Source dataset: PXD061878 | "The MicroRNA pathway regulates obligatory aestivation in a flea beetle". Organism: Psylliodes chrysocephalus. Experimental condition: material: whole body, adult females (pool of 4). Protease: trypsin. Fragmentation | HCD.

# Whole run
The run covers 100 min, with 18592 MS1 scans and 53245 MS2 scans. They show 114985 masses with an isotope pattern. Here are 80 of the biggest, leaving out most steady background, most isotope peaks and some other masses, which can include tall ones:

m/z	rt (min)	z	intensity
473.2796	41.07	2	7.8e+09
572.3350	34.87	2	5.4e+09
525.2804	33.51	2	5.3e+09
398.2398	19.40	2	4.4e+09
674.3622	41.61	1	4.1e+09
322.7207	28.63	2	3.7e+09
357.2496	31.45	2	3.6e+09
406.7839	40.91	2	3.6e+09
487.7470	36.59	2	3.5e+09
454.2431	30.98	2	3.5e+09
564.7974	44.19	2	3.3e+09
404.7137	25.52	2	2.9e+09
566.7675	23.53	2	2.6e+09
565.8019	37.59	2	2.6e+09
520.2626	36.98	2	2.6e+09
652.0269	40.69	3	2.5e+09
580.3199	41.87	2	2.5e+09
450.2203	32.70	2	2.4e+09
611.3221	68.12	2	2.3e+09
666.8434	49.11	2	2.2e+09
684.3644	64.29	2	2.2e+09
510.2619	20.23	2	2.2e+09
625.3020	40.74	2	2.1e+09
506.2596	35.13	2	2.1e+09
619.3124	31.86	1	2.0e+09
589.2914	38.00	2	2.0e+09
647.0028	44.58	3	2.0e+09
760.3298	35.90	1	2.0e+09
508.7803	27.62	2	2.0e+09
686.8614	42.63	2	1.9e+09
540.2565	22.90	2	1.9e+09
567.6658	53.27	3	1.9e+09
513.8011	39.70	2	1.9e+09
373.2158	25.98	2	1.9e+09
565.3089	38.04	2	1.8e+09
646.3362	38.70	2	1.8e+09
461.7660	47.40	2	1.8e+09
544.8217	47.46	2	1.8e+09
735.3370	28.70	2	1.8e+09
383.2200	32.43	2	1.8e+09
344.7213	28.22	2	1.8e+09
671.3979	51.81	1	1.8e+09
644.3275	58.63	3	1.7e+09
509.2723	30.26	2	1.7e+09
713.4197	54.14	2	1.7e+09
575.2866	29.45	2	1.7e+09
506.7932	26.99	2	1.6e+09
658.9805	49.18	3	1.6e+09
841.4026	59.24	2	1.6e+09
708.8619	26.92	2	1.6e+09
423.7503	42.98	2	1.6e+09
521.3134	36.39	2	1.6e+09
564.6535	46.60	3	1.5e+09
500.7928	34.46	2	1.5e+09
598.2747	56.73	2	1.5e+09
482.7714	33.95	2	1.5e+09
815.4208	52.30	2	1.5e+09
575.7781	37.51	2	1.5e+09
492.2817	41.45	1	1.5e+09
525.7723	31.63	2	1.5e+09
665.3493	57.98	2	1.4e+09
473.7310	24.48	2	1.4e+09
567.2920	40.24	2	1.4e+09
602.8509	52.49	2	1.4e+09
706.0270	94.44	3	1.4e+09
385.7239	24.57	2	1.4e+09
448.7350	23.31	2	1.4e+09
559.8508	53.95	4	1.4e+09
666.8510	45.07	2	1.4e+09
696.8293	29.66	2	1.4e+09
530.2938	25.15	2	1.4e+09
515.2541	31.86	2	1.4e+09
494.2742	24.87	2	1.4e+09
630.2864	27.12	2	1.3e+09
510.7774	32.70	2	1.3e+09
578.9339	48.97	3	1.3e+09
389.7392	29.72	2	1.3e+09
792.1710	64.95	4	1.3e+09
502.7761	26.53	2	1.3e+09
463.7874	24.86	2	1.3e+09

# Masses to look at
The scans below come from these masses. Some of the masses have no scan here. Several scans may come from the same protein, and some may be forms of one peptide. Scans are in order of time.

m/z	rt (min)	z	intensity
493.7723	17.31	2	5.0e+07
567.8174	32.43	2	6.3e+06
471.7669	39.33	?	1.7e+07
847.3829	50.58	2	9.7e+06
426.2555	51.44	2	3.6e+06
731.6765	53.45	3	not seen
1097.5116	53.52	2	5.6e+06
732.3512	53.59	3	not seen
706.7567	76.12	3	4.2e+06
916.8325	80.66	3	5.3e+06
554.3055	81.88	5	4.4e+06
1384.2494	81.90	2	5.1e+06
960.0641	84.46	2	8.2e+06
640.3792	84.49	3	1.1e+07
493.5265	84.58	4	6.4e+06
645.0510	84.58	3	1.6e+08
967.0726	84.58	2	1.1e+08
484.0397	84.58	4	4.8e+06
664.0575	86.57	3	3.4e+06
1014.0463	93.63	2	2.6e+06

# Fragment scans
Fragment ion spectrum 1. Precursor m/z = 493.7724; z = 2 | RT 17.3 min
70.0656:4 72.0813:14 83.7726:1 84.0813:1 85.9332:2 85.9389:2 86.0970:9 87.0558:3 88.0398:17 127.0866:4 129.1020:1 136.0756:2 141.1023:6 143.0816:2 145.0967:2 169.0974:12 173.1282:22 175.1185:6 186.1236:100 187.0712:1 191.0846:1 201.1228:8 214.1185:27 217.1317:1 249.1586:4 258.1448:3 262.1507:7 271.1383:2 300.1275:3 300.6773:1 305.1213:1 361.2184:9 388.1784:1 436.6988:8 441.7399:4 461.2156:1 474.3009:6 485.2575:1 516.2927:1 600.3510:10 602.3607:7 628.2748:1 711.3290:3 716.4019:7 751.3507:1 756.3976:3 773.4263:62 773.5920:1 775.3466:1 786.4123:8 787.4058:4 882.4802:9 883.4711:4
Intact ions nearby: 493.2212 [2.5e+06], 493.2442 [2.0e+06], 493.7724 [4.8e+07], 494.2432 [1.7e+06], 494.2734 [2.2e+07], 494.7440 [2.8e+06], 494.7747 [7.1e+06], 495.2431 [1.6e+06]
Sequence: NVGNQIVSR
ID confidence: 99%
Annotated peaks: 175.1185: y1, 262.1507: y2, 361.2184: y3, 474.3009: y4, 602.3607: y5, 716.4019: y6, 773.4263: y7, 214.1185: b2, 271.1383: b3, 756.3976: y7-NH3, 87.0558: a1, 186.1236: a2, 485.2575: prec-NH3^2, 300.1275: int. GNQ, 72.0813: imm V, 86.0970: imm L/I

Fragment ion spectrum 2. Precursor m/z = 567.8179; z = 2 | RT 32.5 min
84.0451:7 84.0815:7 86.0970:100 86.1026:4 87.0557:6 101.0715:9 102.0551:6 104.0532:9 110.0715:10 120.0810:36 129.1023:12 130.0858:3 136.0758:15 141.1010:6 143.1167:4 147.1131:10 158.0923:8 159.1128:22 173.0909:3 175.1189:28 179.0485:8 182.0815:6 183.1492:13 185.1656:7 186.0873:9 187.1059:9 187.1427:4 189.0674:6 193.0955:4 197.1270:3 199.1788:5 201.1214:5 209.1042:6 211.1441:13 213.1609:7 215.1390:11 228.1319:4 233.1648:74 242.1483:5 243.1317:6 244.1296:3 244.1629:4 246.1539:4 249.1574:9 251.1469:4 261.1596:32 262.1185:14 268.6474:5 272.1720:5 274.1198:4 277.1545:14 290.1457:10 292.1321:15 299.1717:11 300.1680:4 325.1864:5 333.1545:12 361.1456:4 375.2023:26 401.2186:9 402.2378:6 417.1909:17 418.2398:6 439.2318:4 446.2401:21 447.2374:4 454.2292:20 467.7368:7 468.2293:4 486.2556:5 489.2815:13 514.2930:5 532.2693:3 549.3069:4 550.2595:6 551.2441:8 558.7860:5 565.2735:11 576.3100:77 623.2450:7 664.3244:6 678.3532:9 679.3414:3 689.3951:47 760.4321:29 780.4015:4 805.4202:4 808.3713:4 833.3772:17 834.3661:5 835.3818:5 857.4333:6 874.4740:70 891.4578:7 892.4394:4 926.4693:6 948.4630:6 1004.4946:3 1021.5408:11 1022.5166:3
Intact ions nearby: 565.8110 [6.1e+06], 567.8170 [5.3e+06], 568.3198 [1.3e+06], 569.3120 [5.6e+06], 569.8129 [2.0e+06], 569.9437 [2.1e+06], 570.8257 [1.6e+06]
Sequence: IFNAISSGVAR
ID confidence: 99%
Annotated peaks: 175.1189: y1, 246.1539: y2, 489.2815: y5, 576.3100: y6, 689.3951: y7, 760.4321: y8, 874.4740: y9, 1021.5408: y10, 261.1596: b2, 375.2023: b3, 446.2401: b4, 158.0923: y1-NH3, 233.1648: a2, 186.0873: int. NA, 201.1214: int. IS, 228.1319: int. GVA, 244.1296: int. SGV, 262.1185: int. FN, 299.1717: int. NAI, 333.1545: int. FNA, 86.0970: imm L/I, 87.0557: imm N, 120.0810: imm F

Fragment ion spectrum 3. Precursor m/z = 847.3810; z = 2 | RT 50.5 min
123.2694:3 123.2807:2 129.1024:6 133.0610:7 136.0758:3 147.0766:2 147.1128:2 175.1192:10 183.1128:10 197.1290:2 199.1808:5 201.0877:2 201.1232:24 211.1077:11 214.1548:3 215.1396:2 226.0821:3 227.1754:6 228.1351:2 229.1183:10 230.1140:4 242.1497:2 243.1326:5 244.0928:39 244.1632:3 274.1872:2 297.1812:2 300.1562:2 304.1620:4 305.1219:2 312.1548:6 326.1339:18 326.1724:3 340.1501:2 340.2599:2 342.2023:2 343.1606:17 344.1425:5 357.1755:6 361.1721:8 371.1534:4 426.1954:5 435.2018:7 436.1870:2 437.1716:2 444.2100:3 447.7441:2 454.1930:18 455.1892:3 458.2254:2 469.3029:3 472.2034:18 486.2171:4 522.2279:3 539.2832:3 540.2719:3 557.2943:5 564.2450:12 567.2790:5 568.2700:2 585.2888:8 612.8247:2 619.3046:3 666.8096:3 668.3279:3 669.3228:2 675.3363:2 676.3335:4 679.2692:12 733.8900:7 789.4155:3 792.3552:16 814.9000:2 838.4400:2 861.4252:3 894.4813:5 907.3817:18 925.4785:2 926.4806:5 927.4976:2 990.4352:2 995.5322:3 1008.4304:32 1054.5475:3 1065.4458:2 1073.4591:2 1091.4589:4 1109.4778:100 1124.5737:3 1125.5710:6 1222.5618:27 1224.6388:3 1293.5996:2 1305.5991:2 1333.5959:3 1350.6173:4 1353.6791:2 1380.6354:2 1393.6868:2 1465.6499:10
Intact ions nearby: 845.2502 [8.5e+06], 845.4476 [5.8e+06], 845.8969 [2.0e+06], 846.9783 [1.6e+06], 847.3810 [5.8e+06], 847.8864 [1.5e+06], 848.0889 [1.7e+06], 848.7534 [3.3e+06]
Sequence: no peptide assigned

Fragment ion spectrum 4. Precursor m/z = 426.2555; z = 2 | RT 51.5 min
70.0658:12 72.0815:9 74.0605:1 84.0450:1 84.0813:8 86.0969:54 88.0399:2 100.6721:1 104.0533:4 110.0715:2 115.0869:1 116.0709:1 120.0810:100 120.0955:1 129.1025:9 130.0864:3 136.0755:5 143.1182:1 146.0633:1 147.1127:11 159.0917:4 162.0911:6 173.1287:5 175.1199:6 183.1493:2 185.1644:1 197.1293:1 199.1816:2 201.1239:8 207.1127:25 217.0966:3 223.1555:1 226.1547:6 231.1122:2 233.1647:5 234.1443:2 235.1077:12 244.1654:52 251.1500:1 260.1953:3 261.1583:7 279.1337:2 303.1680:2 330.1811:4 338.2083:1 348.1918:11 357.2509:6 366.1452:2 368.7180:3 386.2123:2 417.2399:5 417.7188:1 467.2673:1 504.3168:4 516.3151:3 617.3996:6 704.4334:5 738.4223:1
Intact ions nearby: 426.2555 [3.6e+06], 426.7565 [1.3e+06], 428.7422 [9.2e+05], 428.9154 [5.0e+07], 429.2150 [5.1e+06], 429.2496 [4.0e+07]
Sequence: FSLFIPK
ID confidence: 99%
Annotated peaks: 147.1127: y1, 244.1654: y2, 357.2509: y3, 504.3168: y4, 617.3996: y5, 704.4334: y6, 235.1077: b2, 348.1918: b3, 129.1025: y1-H2O, 130.0864: y1-NH3, 226.1547: y2-H2O, 217.0966: b2-H2O, 330.1811: b3-H2O, 207.1127: a2, 173.1287: int. SL-CO, 201.1239: int. SL, 233.1647: int. LF-CO, 261.1583: int. LF, 70.0658: imm P, 84.0813: imm K-NH3, 86.0969: imm L/I, 120.0810: imm F

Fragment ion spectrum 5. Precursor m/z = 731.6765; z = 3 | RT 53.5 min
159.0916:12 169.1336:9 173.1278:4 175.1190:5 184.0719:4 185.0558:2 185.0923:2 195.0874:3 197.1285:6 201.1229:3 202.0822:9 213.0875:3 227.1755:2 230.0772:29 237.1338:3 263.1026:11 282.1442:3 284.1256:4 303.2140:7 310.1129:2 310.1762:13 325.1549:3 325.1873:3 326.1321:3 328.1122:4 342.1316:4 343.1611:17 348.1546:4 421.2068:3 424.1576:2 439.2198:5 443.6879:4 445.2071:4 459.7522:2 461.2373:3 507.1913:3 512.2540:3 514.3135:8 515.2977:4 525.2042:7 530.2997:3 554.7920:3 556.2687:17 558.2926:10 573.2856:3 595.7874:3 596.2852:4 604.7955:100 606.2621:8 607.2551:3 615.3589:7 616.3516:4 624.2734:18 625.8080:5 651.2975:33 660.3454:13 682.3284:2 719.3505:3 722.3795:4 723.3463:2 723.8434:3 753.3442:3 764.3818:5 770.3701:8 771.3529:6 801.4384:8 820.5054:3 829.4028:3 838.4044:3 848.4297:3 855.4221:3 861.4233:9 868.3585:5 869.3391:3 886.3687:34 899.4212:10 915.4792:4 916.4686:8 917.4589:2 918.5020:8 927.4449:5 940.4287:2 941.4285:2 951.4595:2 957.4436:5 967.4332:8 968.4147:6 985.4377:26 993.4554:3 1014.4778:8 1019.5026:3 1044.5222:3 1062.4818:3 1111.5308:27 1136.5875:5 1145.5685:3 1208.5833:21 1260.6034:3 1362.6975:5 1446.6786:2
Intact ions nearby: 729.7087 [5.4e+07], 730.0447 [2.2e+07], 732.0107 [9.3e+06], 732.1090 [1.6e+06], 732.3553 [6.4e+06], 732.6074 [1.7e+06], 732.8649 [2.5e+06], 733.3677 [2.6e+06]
Sequence: GHDNTVFDVPPSYIPDEYK
ID confidence: 99%
Annotated peaks: 310.1762: y2, 439.2198: y3, 651.2975: y5, 764.3818: y6, 927.4449: y7, 1014.4778: y8, 1111.5308: y9, 556.2687: y9^2, 1208.5833: y10, 604.7955: y10^2, 195.0874: b2, 310.1129: b3, 424.1576: b4, 525.2042: b5, 263.1026: b5^2, 624.2734: b6, 886.3687: b8, 443.6879: b8^2, 985.4377: b9, 421.2068: y3-H2O, 595.7874: y10-H2O^2, 596.2852: y10-NH3^2, 507.1913: b5-H2O, 606.2621: b6-H2O, 868.3585: b8-H2O, 869.3391: b8-NH3, 967.4332: b9-H2O, 968.4147: b9-NH3, 957.4436: a9, 169.1336: int. VP-CO, 173.1278: int. TV-CO, 185.0923: int. PS, 197.1285: int. VP, 201.1229: int. TV, 202.0822: int. DN-CO, 213.0875: int. PD, 230.0772: int. DN, 282.1442: int. PPS, 342.1316: int. PDE, 348.1546: int. PSY, 445.2071: int. PPSY, 461.2373: int. VFDV, 558.2926: int. PPSYI

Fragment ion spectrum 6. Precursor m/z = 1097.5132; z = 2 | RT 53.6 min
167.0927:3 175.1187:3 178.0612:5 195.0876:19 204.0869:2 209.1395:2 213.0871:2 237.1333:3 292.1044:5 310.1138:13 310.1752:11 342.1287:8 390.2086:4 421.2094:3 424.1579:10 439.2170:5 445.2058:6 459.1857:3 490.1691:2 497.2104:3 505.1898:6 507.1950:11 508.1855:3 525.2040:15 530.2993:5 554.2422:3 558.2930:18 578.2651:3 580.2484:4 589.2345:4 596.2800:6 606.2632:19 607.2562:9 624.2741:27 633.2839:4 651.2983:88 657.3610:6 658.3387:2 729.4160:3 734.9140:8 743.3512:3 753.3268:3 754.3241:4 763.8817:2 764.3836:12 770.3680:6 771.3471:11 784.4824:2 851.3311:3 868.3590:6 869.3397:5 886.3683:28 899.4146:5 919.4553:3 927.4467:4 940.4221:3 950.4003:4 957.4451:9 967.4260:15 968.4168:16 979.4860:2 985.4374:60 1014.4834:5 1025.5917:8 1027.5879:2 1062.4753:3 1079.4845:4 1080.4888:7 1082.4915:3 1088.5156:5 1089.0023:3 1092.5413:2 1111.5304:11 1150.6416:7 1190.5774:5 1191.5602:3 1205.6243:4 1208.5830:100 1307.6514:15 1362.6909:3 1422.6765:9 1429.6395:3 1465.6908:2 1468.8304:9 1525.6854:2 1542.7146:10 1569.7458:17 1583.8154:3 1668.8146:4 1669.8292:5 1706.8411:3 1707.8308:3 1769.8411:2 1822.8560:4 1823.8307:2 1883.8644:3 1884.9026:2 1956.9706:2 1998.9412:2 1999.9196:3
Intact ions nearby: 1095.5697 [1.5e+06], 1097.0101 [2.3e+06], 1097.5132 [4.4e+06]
Sequence: GHDNTVFDVPPSYIPDEYK via the M+1 peak
ID confidence: 99%
Annotated peaks: 310.1752: y2, 439.2170: y3, 554.2422: y4, 651.2983: y5, 764.3836: y6, 927.4467: y7, 1014.4834: y8, 1111.5304: y9, 1208.5830: y10, 1307.6514: y11, 1422.6765: y12, 1569.7458: y13, 1668.8146: y14, 1998.9412: y17, 195.0876: b2, 310.1138: b3, 424.1579: b4, 525.2040: b5, 624.2741: b6, 771.3471: b7, 886.3683: b8, 985.4374: b9, 1082.4915: b10, 1429.6395: b13, 1542.7146: b14, 421.2094: y3-H2O, 633.2839: y5-H2O, 1190.5774: y10-H2O, 1191.5602: y10-NH3, 596.2800: y10-NH3^2, 292.1044: b3-H2O, 507.1950: b5-H2O, 606.2632: b6-H2O, 753.3268: b7-H2O, 868.3590: b8-H2O, 869.3397: b8-NH3, 967.4260: b9-H2O, 968.4168: b9-NH3, 1525.6854: b14-NH3, 167.0927: a2, 497.2104: a5, 743.3512: a7, 957.4451: a9, 213.0871: int. PD, 342.1287: int. PDE, 445.2058: int. PPSY, 505.1898: int. PDEY, 558.2930: int. PPSYI, 754.3241: b7-H2O 13C, 1669.8292: y14 13C

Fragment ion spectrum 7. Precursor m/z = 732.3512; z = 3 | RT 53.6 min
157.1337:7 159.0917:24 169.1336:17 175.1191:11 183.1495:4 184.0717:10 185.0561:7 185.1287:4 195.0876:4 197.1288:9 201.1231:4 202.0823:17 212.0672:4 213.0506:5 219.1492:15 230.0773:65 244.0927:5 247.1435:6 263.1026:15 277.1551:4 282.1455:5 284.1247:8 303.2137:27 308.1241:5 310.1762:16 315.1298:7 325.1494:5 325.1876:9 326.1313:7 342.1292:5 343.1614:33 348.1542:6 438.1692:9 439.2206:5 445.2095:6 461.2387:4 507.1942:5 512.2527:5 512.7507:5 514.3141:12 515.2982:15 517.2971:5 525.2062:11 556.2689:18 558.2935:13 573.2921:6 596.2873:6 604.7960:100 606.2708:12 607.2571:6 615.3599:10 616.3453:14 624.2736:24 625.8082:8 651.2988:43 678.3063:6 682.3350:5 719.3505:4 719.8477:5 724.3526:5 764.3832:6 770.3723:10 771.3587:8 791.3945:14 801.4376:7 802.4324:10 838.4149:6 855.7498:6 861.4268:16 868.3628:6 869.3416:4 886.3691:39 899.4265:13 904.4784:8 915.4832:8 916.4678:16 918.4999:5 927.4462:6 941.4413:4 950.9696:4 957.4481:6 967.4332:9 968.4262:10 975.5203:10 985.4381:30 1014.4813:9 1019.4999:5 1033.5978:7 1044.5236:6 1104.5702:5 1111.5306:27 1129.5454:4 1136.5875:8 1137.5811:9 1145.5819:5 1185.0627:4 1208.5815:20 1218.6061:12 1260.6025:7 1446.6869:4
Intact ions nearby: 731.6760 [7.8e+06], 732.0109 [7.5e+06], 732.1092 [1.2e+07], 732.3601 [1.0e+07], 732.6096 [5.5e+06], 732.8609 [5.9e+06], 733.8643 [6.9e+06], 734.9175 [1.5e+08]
Sequence: GHDNTVFDVPPSYIPDEYK via the M+2 peak
ID confidence: 90%
Annotated peaks: 310.1762: y2, 439.2206: y3, 651.2988: y5, 764.3832: y6, 927.4462: y7, 1014.4813: y8, 1111.5306: y9, 556.2689: y9^2, 1208.5815: y10, 604.7960: y10^2, 195.0876: b2, 525.2062: b5, 624.2736: b6, 886.3691: b8, 985.4381: b9, 596.2873: y10-NH3^2, 507.1942: b5-H2O, 868.3628: b8-H2O, 869.3416: b8-NH3, 967.4332: b9-H2O, 957.4481: a9, 282.1455: int. PPS, 342.1292: int. PDE, 348.1542: int. PSY, 445.2095: int. PPSY, 461.2387: int. VFDV, 558.2935: int. PPSYI

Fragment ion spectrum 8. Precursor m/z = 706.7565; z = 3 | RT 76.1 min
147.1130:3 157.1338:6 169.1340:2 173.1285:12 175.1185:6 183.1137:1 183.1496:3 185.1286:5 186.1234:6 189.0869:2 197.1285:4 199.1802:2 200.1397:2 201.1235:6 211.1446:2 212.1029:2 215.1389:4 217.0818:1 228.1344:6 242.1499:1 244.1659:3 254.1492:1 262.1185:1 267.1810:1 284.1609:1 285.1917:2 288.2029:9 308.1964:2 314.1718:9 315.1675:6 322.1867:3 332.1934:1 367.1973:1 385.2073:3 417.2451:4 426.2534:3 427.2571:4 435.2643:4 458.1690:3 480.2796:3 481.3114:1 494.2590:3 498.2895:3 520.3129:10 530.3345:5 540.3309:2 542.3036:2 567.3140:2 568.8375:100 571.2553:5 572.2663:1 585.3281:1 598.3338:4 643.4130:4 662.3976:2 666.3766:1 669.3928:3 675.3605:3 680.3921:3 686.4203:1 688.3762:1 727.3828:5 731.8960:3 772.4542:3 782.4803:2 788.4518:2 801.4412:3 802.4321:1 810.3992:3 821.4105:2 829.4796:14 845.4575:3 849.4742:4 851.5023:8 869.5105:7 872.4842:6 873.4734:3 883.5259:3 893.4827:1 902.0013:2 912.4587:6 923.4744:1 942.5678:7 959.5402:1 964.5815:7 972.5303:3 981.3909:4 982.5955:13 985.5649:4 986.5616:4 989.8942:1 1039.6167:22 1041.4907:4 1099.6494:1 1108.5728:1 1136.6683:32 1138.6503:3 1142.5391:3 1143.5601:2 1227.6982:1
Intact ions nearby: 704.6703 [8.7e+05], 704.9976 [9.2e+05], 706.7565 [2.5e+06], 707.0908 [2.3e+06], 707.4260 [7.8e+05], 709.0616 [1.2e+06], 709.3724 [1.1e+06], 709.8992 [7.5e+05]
Sequence: GKVPVSTISIPPLGEILELR
ID confidence: 99%
Annotated peaks: 175.1185: y1, 288.2029: y2, 417.2451: y3, 530.3345: y4, 643.4130: y5, 772.4542: y6, 829.4796: y7, 942.5678: y8, 1039.6167: y9, 520.3129: y9^2, 1136.6683: y10, 568.8375: y10^2, 186.1234: b2, 285.1917: b3, 481.3114: b5, 669.3928: b7, 782.4803: b8, 869.5105: b9, 435.2643: b9^2, 982.5955: b10, 540.3309: b11^2, 851.5023: b17^2, 267.1810: b3-H2O, 183.1137: b4-NH3^2, 426.2534: b9-H2O^2, 964.5815: b10-H2O, 169.1340: int. VP-CO, 173.1285: int. IS-CO, 183.1496: int. IP-CO, 189.0869: int. ST, 197.1285: int. VP, 201.1235: int. IS, 211.1446: int. IP, 215.1389: int. TI, 284.1609: int. PVS, 308.1964: int. IPP, 385.2073: int. PVST, 494.2590: int. PPLGE, 498.2895: int. PVSTI, 585.3281: int. PVSTIS

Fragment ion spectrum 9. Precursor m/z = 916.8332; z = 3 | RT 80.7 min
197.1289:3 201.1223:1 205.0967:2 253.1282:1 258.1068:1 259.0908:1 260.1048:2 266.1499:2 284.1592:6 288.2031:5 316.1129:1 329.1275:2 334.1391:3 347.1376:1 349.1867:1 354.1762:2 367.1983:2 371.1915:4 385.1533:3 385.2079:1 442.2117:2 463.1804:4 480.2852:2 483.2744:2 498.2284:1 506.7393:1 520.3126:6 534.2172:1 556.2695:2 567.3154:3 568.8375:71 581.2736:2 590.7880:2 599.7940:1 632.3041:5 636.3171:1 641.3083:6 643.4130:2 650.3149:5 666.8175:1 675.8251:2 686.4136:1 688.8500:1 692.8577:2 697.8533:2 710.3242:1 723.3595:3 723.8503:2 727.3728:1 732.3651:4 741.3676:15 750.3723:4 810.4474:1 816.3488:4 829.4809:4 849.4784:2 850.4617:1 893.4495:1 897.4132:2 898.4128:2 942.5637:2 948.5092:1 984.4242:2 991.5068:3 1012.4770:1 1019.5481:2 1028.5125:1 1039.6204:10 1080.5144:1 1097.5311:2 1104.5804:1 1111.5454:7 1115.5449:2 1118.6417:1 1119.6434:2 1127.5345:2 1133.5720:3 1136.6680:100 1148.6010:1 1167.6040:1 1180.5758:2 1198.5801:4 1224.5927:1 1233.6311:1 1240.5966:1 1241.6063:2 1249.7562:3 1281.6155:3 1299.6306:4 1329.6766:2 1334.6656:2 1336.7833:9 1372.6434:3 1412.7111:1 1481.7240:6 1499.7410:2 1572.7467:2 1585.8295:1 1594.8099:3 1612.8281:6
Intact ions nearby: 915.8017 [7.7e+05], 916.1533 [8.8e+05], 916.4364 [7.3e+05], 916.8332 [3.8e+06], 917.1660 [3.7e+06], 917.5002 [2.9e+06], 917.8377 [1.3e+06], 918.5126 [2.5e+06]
Compared with scan 8, the neutral mass is about 630.23 Da heavier. Shared peaks include that scan's y2, y5, y7, y8, y9, y9^2, y10 and y10^2. Shifted by that mass: scan 8's b2 to 816.3488 (b8 here), b5 to 1111.5454 (b11 here), b7 to 1299.6306 (b13 here), b8 to 1412.7111 (b14 here), b9 to 1499.7410 (b15 here).
Sequence: FGEEAD(-18.01)GKVPVSTISIPPLGEILELR
ID confidence: 85%
Next best: other, 15%
Annotated peaks: 288.2031: y2, 643.4130: y5, 829.4809: y7, 942.5637: y8, 1039.6204: y9, 520.3126: y9^2, 1136.6680: y10, 568.8375: y10^2, 1249.7562: y11, 1336.7833: y12, 205.0967: b2, 334.1391: b3, 463.1804: b4, 534.2172: b5, 816.3488: b8, 1012.4770: b10, 506.7393: b10^2, 1111.5454: b11, 556.2695: b11^2, 1198.5801: b12, 599.7940: b12^2, 1299.6306: b13, 650.3149: b13^2, 1412.7111: b14, 1499.7410: b15, 750.3723: b15^2, 1612.8281: b16, 1118.6417: y10-H2O, 1119.6434: y10-NH3, 897.4132: b9-H2O, 498.2284: b10-NH3^2, 1180.5758: b12-H2O, 590.7880: b12-H2O^2, 1281.6155: b13-H2O, 641.3083: b13-H2O^2, 697.8533: b14-H2O^2, 1481.7240: b15-H2O, 741.3676: b15-H2O^2, 1594.8099: b16-H2O, 197.1289: int. VP, 201.1223: int. IS, 259.0908: int. EE, 266.1499: int. PVS-H2O, 284.1592: int. PVS, 316.1129: int. GEE, 354.1762: int. AD(-18.01)GK, 385.2079: int. PVST, 898.4128: b9-H2O 13C

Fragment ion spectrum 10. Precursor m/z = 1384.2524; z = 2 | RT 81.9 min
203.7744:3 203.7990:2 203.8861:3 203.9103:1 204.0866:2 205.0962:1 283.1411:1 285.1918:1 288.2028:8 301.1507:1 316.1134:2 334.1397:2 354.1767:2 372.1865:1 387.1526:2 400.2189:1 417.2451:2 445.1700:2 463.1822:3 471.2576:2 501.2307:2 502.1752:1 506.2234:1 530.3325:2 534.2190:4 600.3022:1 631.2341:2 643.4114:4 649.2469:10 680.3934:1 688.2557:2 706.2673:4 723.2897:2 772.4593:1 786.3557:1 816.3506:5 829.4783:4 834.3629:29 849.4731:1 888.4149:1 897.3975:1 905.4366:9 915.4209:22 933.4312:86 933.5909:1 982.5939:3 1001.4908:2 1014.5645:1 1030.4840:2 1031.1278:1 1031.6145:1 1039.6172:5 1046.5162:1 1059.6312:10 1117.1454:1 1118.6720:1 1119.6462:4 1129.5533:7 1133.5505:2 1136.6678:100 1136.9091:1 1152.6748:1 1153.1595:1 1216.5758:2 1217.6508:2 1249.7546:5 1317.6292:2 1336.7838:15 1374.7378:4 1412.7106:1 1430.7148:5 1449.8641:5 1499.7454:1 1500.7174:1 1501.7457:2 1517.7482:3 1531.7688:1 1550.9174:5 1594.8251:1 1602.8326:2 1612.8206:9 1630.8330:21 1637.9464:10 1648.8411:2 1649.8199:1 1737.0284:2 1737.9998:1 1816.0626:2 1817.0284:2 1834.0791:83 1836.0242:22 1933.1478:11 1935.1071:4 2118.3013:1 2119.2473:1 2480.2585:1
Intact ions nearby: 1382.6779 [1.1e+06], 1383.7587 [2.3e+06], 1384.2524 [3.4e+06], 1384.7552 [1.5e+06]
Sequence: FGEEADGKVPVSTISIPPLGEILELR via the M+1 peak
ID confidence: 99%
Annotated peaks: 288.2028: y2, 417.2451: y3, 530.3325: y4, 643.4114: y5, 772.4593: y6, 829.4783: y7, 1039.6172: y9, 1136.6678: y10, 1249.7546: y11, 1336.7838: y12, 1449.8641: y13, 1550.9174: y14, 1637.9464: y15, 1737.0284: y16, 1834.0791: y17, 1933.1478: y18, 1031.1278: y19^2, 1059.6312: y20^2, 1117.1454: y21^2, 205.0962: b2, 334.1397: b3, 463.1822: b4, 534.2190: b5, 649.2469: b6, 706.2673: b7, 834.3629: b8, 933.4312: b9, 1030.4840: b10, 1129.5533: b11, 1216.5758: b12, 1317.6292: b13, 1430.7148: b14, 1517.7482: b15, 1630.8330: b16, 400.2189: y3-NH3, 1119.6462: y10-NH3, 1816.0626: y17-H2O, 1817.0284: y17-NH3, 445.1700: b4-H2O, 631.2341: b6-H2O, 688.2557: b7-H2O, 816.3506: b8-H2O, 915.4209: b9-H2O, 1412.7106: b14-H2O, 1499.7454: b15-H2O, 1500.7174: b15-NH3, 1612.8206: b16-H2O, 506.2234: a5, 905.4366: a9, 1602.8326: a16, 1374.7378: prec-H2O^2, 285.1918: int. GKV, 301.1507: int. DGK, 316.1134: int. GEE, 372.1865: int. ADGK, 387.1526: int. GEEA

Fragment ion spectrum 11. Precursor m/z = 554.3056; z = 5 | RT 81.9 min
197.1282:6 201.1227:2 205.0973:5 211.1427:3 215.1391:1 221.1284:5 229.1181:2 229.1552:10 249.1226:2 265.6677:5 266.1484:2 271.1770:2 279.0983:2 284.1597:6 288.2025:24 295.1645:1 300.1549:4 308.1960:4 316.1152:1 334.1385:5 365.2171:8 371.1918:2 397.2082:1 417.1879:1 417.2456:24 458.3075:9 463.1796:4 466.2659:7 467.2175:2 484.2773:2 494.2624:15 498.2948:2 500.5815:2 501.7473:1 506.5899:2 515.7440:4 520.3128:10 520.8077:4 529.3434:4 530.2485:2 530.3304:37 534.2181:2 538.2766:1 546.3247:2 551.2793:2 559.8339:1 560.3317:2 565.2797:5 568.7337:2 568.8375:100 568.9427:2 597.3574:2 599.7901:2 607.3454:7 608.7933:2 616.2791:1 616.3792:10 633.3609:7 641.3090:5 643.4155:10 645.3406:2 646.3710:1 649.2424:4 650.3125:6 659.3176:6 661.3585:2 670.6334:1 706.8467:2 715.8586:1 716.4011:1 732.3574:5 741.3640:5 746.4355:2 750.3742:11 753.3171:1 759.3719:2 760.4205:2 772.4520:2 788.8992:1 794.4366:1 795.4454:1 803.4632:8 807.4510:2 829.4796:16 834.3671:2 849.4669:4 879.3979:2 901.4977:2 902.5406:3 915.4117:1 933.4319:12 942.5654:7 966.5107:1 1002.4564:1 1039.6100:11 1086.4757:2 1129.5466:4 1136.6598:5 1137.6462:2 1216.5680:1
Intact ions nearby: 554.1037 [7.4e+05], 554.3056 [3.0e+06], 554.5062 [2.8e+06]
Sequence: FGEEADGKVPVSTISIPPLGEILELR via the M+1 peak
ID confidence: 99%
Annotated peaks: 288.2025: y2, 417.2456: y3, 530.3304: y4, 265.6677: y4^2, 643.4155: y5, 772.4520: y6, 829.4796: y7, 942.5654: y8, 1039.6100: y9, 520.3128: y9^2, 1136.6598: y10, 568.8375: y10^2, 205.0973: b2, 334.1385: b3, 463.1796: b4, 534.2181: b5, 649.2424: b6, 834.3671: b8, 933.4319: b9, 467.2175: b9^2, 515.7440: b10^2, 1129.5466: b11, 565.2797: b11^2, 1216.5680: b12, 608.7933: b12^2, 659.3176: b13^2, 715.8586: b14^2, 759.3719: b15^2, 271.1770: y2-NH3, 559.8339: y10-H2O^2, 560.3317: y10-NH3^2, 616.3792: y11-H2O^2, 915.4117: b9-H2O, 599.7901: b12-H2O^2, 650.3125: b13-H2O^2, 706.8467: b14-H2O^2, 750.3742: b15-H2O^2, 197.1282: int. VP, 201.1227: int. IS, 211.1427: int. IP, 215.1391: int. TI, 266.1484: int. PVS-H2O, 284.1597: int. PVS, 300.1549: int. LGE, 308.1960: int. IPP, 316.1152: int. GEE, 365.2171: int. PPLG, 397.2082: int. PLGE, 494.2624: int. PPLGE, 607.3454: int. PPLGEI

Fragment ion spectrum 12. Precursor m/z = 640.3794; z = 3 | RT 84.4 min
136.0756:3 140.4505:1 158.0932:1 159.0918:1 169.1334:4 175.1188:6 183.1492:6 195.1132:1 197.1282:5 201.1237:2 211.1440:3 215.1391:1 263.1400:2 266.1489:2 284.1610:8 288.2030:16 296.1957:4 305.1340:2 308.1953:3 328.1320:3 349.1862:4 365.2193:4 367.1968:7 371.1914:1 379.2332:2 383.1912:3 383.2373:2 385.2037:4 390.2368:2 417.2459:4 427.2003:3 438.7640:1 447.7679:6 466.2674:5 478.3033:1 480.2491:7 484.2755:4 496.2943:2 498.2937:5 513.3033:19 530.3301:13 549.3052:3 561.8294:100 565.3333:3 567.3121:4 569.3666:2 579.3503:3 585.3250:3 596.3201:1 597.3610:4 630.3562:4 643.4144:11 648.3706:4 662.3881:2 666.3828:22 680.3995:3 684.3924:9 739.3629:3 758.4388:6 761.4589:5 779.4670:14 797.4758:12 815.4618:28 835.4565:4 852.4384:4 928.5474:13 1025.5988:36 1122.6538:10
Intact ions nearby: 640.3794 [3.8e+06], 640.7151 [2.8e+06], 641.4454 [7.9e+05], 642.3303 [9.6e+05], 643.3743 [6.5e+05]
Sequence: VPVSTISIPPLGDILELR
ID confidence: 99%
Annotated peaks: 175.1188: y1, 288.2030: y2, 417.2459: y3, 530.3301: y4, 643.4144: y5, 758.4388: y6, 815.4618: y7, 928.5474: y8, 1025.5988: y9, 513.3033: y9^2, 1122.6538: y10, 561.8294: y10^2, 197.1282: b2, 296.1957: b3, 484.2755: b5, 597.3610: b6, 684.3924: b7, 797.4758: b8, 158.0932: y1-NH3, 365.2193: b4-H2O, 466.2674: b5-H2O, 579.3503: b6-H2O, 666.3828: b7-H2O, 779.4670: b8-H2O, 169.1334: a2, 569.3666: a6, 183.1492: int. IP-CO, 195.1132: int. PP, 201.1237: int. IS, 211.1440: int. IP, 215.1391: int. TI, 266.1489: int. PVS-H2O, 284.1610: int. PVS, 308.1953: int. IPP, 383.1912: int. PLGD, 498.2937: int. PVSTI, 585.3250: int. PVSTIS

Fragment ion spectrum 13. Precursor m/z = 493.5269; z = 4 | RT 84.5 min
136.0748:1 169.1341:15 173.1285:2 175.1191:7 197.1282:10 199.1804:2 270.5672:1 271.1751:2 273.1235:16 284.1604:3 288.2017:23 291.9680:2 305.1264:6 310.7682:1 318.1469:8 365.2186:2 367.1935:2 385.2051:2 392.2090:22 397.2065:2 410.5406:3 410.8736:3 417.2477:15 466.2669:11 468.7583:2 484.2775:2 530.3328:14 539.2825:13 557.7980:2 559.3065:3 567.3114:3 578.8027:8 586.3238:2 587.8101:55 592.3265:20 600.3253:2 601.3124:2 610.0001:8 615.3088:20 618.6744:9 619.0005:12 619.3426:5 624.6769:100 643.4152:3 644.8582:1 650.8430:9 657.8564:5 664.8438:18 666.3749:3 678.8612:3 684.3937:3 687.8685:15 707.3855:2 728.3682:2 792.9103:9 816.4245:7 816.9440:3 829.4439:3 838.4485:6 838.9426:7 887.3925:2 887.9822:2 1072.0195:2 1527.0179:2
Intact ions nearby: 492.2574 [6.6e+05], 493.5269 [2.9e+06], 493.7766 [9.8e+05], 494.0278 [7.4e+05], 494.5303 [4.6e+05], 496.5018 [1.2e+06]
Against scan 8, this peptide measures about 147.17 Da lighter. The peaks in common include scan 8's y1, y2, y3, y4 and y5.
Sequence: VPVSTISIPPLGEILELR, carrying a calcium ion in place of two protons (+37.947 Da) at an undetermined site
ID confidence: 90%
Annotated peaks: 175.1191: y1, 288.2017: y2, 417.2477: y3, 530.3328: y4, 643.4152: y5, 539.2825: y9^2, 587.8101: y10^2, 687.8685: y12^2, 838.4485: y15^2, 887.9822: y16^2, 468.7583: y17^4, 197.1282: b2, 484.2775: b5, 684.3937: b7, 271.1751: y2-NH3, 578.8027: y10-H2O^2, 678.8612: y12-H2O^2, 829.4439: y15-H2O^2, 365.2186: b4-H2O, 466.2669: b5-H2O, 666.3749: b7-H2O, 169.1341: a2, 284.1604: int. PVS, 385.2051: int. PVST, 838.9426: y15^2 13C

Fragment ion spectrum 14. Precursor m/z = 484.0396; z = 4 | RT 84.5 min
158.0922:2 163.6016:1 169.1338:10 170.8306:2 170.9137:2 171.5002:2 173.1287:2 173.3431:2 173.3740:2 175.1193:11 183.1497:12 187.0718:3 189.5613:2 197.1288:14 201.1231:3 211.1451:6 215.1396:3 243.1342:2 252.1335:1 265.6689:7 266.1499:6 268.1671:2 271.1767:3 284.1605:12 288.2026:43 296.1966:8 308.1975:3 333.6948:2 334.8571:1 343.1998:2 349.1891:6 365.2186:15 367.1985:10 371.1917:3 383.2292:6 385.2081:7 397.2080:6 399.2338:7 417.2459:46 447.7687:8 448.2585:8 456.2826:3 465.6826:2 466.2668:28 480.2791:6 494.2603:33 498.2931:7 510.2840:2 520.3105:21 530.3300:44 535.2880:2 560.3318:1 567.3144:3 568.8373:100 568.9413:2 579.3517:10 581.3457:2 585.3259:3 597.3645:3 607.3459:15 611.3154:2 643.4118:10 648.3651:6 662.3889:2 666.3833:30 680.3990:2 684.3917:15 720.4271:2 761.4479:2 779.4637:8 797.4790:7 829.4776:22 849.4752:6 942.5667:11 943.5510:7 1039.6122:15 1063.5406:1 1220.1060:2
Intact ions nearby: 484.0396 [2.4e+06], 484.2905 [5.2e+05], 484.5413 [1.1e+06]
Compared with scan 13, this peptide measures about 37.95 Da lighter. Shared peaks include scan 13's b2, b7, y1, y2, y3, y4 and y5. Moved by the same mass, divided by the ion's charge: scan 13's y9^2 to 520.3105, y10^2 to 568.8373.
Sequence: VPVSTISIPPLGEILELR
ID confidence: 99%
Annotated peaks: 175.1193: y1, 288.2026: y2, 417.2459: y3, 530.3300: y4, 265.6689: y4^2, 643.4118: y5, 829.4776: y7, 942.5667: y8, 1039.6122: y9, 520.3105: y9^2, 568.8373: y10^2, 197.1288: b2, 296.1966: b3, 383.2292: b4, 597.3645: b6, 684.3917: b7, 797.4790: b8, 158.0922: y1-NH3, 271.1767: y2-NH3, 399.2338: y3-H2O, 365.2186: b4-H2O, 466.2668: b5-H2O, 579.3517: b6-H2O, 666.3833: b7-H2O, 779.4637: b8-H2O, 169.1338: a2, 173.1287: int. IS-CO, 183.1497: int. IP-CO, 187.0718: int. GE, 201.1231: int. IS, 211.1451: int. IP, 215.1396: int. TI, 243.1342: int. EI, 266.1499: int. PVS-H2O, 268.1671: int. PLG, 284.1605: int. PVS, 308.1975: int. IPP, 385.2081: int. PVST, 397.2080: int. PLGE, 494.2603: int. PPLGE, 498.2931: int. PVSTI, 585.3259: int. PVSTIS, 607.3459: int. PPLGEI

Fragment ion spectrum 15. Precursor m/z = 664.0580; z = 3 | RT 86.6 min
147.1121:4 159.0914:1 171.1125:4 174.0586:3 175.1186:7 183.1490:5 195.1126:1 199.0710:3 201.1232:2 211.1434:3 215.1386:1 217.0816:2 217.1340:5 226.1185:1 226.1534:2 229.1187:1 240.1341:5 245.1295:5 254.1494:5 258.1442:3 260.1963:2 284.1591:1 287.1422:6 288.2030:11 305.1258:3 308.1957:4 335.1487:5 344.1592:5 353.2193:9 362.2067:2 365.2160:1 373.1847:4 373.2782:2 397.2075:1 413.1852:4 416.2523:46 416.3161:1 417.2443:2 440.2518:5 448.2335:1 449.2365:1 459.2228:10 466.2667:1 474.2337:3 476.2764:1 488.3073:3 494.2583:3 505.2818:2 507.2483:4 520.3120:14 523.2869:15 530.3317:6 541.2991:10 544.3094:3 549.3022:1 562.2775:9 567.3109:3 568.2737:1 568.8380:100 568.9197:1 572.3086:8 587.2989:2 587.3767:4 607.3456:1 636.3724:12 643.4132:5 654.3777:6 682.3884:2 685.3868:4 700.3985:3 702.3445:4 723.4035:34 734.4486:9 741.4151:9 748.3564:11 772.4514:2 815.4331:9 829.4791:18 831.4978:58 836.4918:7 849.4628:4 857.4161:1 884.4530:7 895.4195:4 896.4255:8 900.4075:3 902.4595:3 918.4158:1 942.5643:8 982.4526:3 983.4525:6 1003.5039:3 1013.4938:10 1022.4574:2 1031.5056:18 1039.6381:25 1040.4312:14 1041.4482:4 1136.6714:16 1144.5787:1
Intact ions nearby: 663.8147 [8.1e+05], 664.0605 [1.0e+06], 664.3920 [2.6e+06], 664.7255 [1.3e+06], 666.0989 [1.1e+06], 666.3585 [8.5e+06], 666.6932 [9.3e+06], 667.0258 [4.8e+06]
Relative to scan 14, the neutral mass is about 57.02 Da heavier. Recurring here: that scan's y2, y3, y4, y5, y7, y8, y9^2 and y10^2. Moved by the same mass: that scan's b2 to 254.1494, b3 to 353.2193, b4 to 440.2518, b6 to 654.3777, b7 to 741.4151.
Sequence: (+57.02)-VPVSTISIPPLGEILELR
ID confidence: 75%
Next best: other, 25%
Annotated peaks: 175.1186: y1, 288.2030: y2, 417.2443: y3, 530.3317: y4, 643.4132: y5, 772.4514: y6, 829.4791: y7, 942.5643: y8, 520.3120: y9^2, 1136.6714: y10, 568.8380: y10^2, 254.1494: b2, 353.2193: b3, 440.2518: b4, 541.2991: b5, 654.3777: b6, 741.4151: b7, 523.2869: b5-H2O, 636.3724: b6-H2O, 723.4035: b7-H2O, 836.4918: b8-H2O, 226.1534: a2, 171.1125: int. LG, 183.1490: int. IP-CO, 195.1126: int. PP, 201.1232: int. IS, 211.1434: int. IP, 215.1386: int. TI, 284.1591: int. PVS, 308.1957: int. IPP, 365.2160: int. PPLG, 397.2075: int. PLGE, 494.2583: int. PPLGE, 607.3456: int. PPLGEI

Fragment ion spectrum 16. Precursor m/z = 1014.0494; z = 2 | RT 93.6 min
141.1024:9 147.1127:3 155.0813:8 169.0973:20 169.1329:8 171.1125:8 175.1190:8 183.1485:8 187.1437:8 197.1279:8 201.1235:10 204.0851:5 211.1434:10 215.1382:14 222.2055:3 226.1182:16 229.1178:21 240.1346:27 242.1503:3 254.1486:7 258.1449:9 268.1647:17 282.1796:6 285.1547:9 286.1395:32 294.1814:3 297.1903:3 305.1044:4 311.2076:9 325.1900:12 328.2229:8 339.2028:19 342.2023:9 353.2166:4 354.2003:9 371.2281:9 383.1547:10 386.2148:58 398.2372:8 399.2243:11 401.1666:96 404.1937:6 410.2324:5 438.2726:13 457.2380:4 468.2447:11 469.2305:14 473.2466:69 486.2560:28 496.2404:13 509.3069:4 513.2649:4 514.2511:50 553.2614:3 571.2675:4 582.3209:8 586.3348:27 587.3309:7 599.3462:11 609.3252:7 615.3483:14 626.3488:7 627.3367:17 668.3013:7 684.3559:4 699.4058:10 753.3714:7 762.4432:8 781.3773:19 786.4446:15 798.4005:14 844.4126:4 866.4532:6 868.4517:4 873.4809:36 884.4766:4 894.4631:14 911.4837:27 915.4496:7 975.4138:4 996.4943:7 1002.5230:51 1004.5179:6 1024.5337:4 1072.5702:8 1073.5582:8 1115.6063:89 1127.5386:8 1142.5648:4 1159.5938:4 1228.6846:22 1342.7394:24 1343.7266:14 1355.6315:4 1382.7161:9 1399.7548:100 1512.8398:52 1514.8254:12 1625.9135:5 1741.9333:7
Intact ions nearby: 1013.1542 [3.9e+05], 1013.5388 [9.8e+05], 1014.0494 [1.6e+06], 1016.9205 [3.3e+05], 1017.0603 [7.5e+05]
Sequence: DGIDILGNIIESSILSPNR via the M+1 peak
ID confidence: 99%
Annotated peaks: 175.1190: y1, 386.2148: y3, 473.2466: y4, 586.3348: y5, 786.4446: y7, 873.4809: y8, 1002.5230: y9, 1115.6063: y10, 1228.6846: y11, 1342.7394: y12, 1399.7548: y13, 1512.8398: y14, 1625.9135: y15, 286.1395: b3, 401.1666: b4, 514.2511: b5, 627.3367: b6, 684.3559: b7, 798.4005: b8, 911.4837: b9, 1382.7161: y13-NH3, 383.1547: b4-H2O, 496.2404: b5-H2O, 609.3252: b6-H2O, 781.3773: b8-NH3, 894.4631: b9-NH3, 258.1449: a3, 486.2560: a5, 171.1125: int. GI, 201.1235: int. SI, 229.1178: int. ID, 285.1547: int. LGN, 342.2023: int. IDI, 398.2372: int. ILGN, 399.2243: int. GIDI

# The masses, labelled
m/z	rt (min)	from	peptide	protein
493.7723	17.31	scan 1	NVGNQIVSR	Tyrosinase copper-binding domain-containing protein (A0A9P0CNQ5)
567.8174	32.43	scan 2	IFNAISSGVAR	a variant or close relative of Tyrosinase copper-binding domain-containing protein (A0A9P0CNQ5)
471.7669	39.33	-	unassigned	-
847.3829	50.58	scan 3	unassigned	-
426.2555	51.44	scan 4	FSLFIPK	Tyrosinase copper-binding domain-containing protein (A0A9P0CNQ5)
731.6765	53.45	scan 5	GHDNTVFDVPPSYIPDEYK	Tyrosinase copper-binding domain-containing protein (A0A9P0CNQ5)
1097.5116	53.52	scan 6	GHDNTVFDVPPSYIPDEYK via the M+1 peak	Tyrosinase copper-binding domain-containing protein (A0A9P0CNQ5)
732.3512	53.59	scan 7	GHDNTVFDVPPSYIPDEYK via the M+2 peak	Tyrosinase copper-binding domain-containing protein (A0A9P0CNQ5)
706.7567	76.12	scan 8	GKVPVSTISIPPLGEILELR	Tyrosinase copper-binding domain-containing protein (A0A9P0CNQ5)
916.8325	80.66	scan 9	FGEEAD(-18.01)GKVPVSTISIPPLGEILELR	Tyrosinase copper-binding domain-containing protein (A0A9P0CNQ5)
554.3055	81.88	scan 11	FGEEADGKVPVSTISIPPLGEILELR via the M+1 peak	Tyrosinase copper-binding domain-containing protein (A0A9P0CNQ5)
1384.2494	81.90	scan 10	FGEEADGKVPVSTISIPPLGEILELR via the M+1 peak	Tyrosinase copper-binding domain-containing protein (A0A9P0CNQ5)
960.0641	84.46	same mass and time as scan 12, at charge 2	VPVSTISIPPLGDILELR	a variant or close relative of Tyrosinase copper-binding domain-containing protein (A0A9P0CNQ5)
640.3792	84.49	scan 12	VPVSTISIPPLGDILELR	a variant or close relative of Tyrosinase copper-binding domain-containing protein (A0A9P0CNQ5)
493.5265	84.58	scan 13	VPVSTISIPPLGEILELR plus a calcium ion in place of two protons (+37.947 Da), site not determined	Tyrosinase copper-binding domain-containing protein (A0A9P0CNQ5)
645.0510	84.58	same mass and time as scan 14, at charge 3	VPVSTISIPPLGEILELR	Tyrosinase copper-binding domain-containing protein (A0A9P0CNQ5)
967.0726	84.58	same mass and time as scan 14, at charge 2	VPVSTISIPPLGEILELR	Tyrosinase copper-binding domain-containing protein (A0A9P0CNQ5)
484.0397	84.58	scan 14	VPVSTISIPPLGEILELR	Tyrosinase copper-binding domain-containing protein (A0A9P0CNQ5)
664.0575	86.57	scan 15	(+57.02)-VPVSTISIPPLGEILELR (uncertain)	Tyrosinase copper-binding domain-containing protein (A0A9P0CNQ5), if the peptide is right
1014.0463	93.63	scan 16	DGIDILGNIIESSILSPNR via the M+1 peak	a variant or close relative of Tyrosinase copper-binding domain-containing protein (A0A9P0CNQ5)

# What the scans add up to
- Scans 1, 2, 4, 5, 6, 7, 8, 9, 10, 11, 12, 13, 14 and 16: 9 peptides of Tyrosinase copper-binding domain-containing protein (PSYICH_LOCUS2862, A0A9P0CNQ5) or of its close relatives. Scan 15 may belong here too.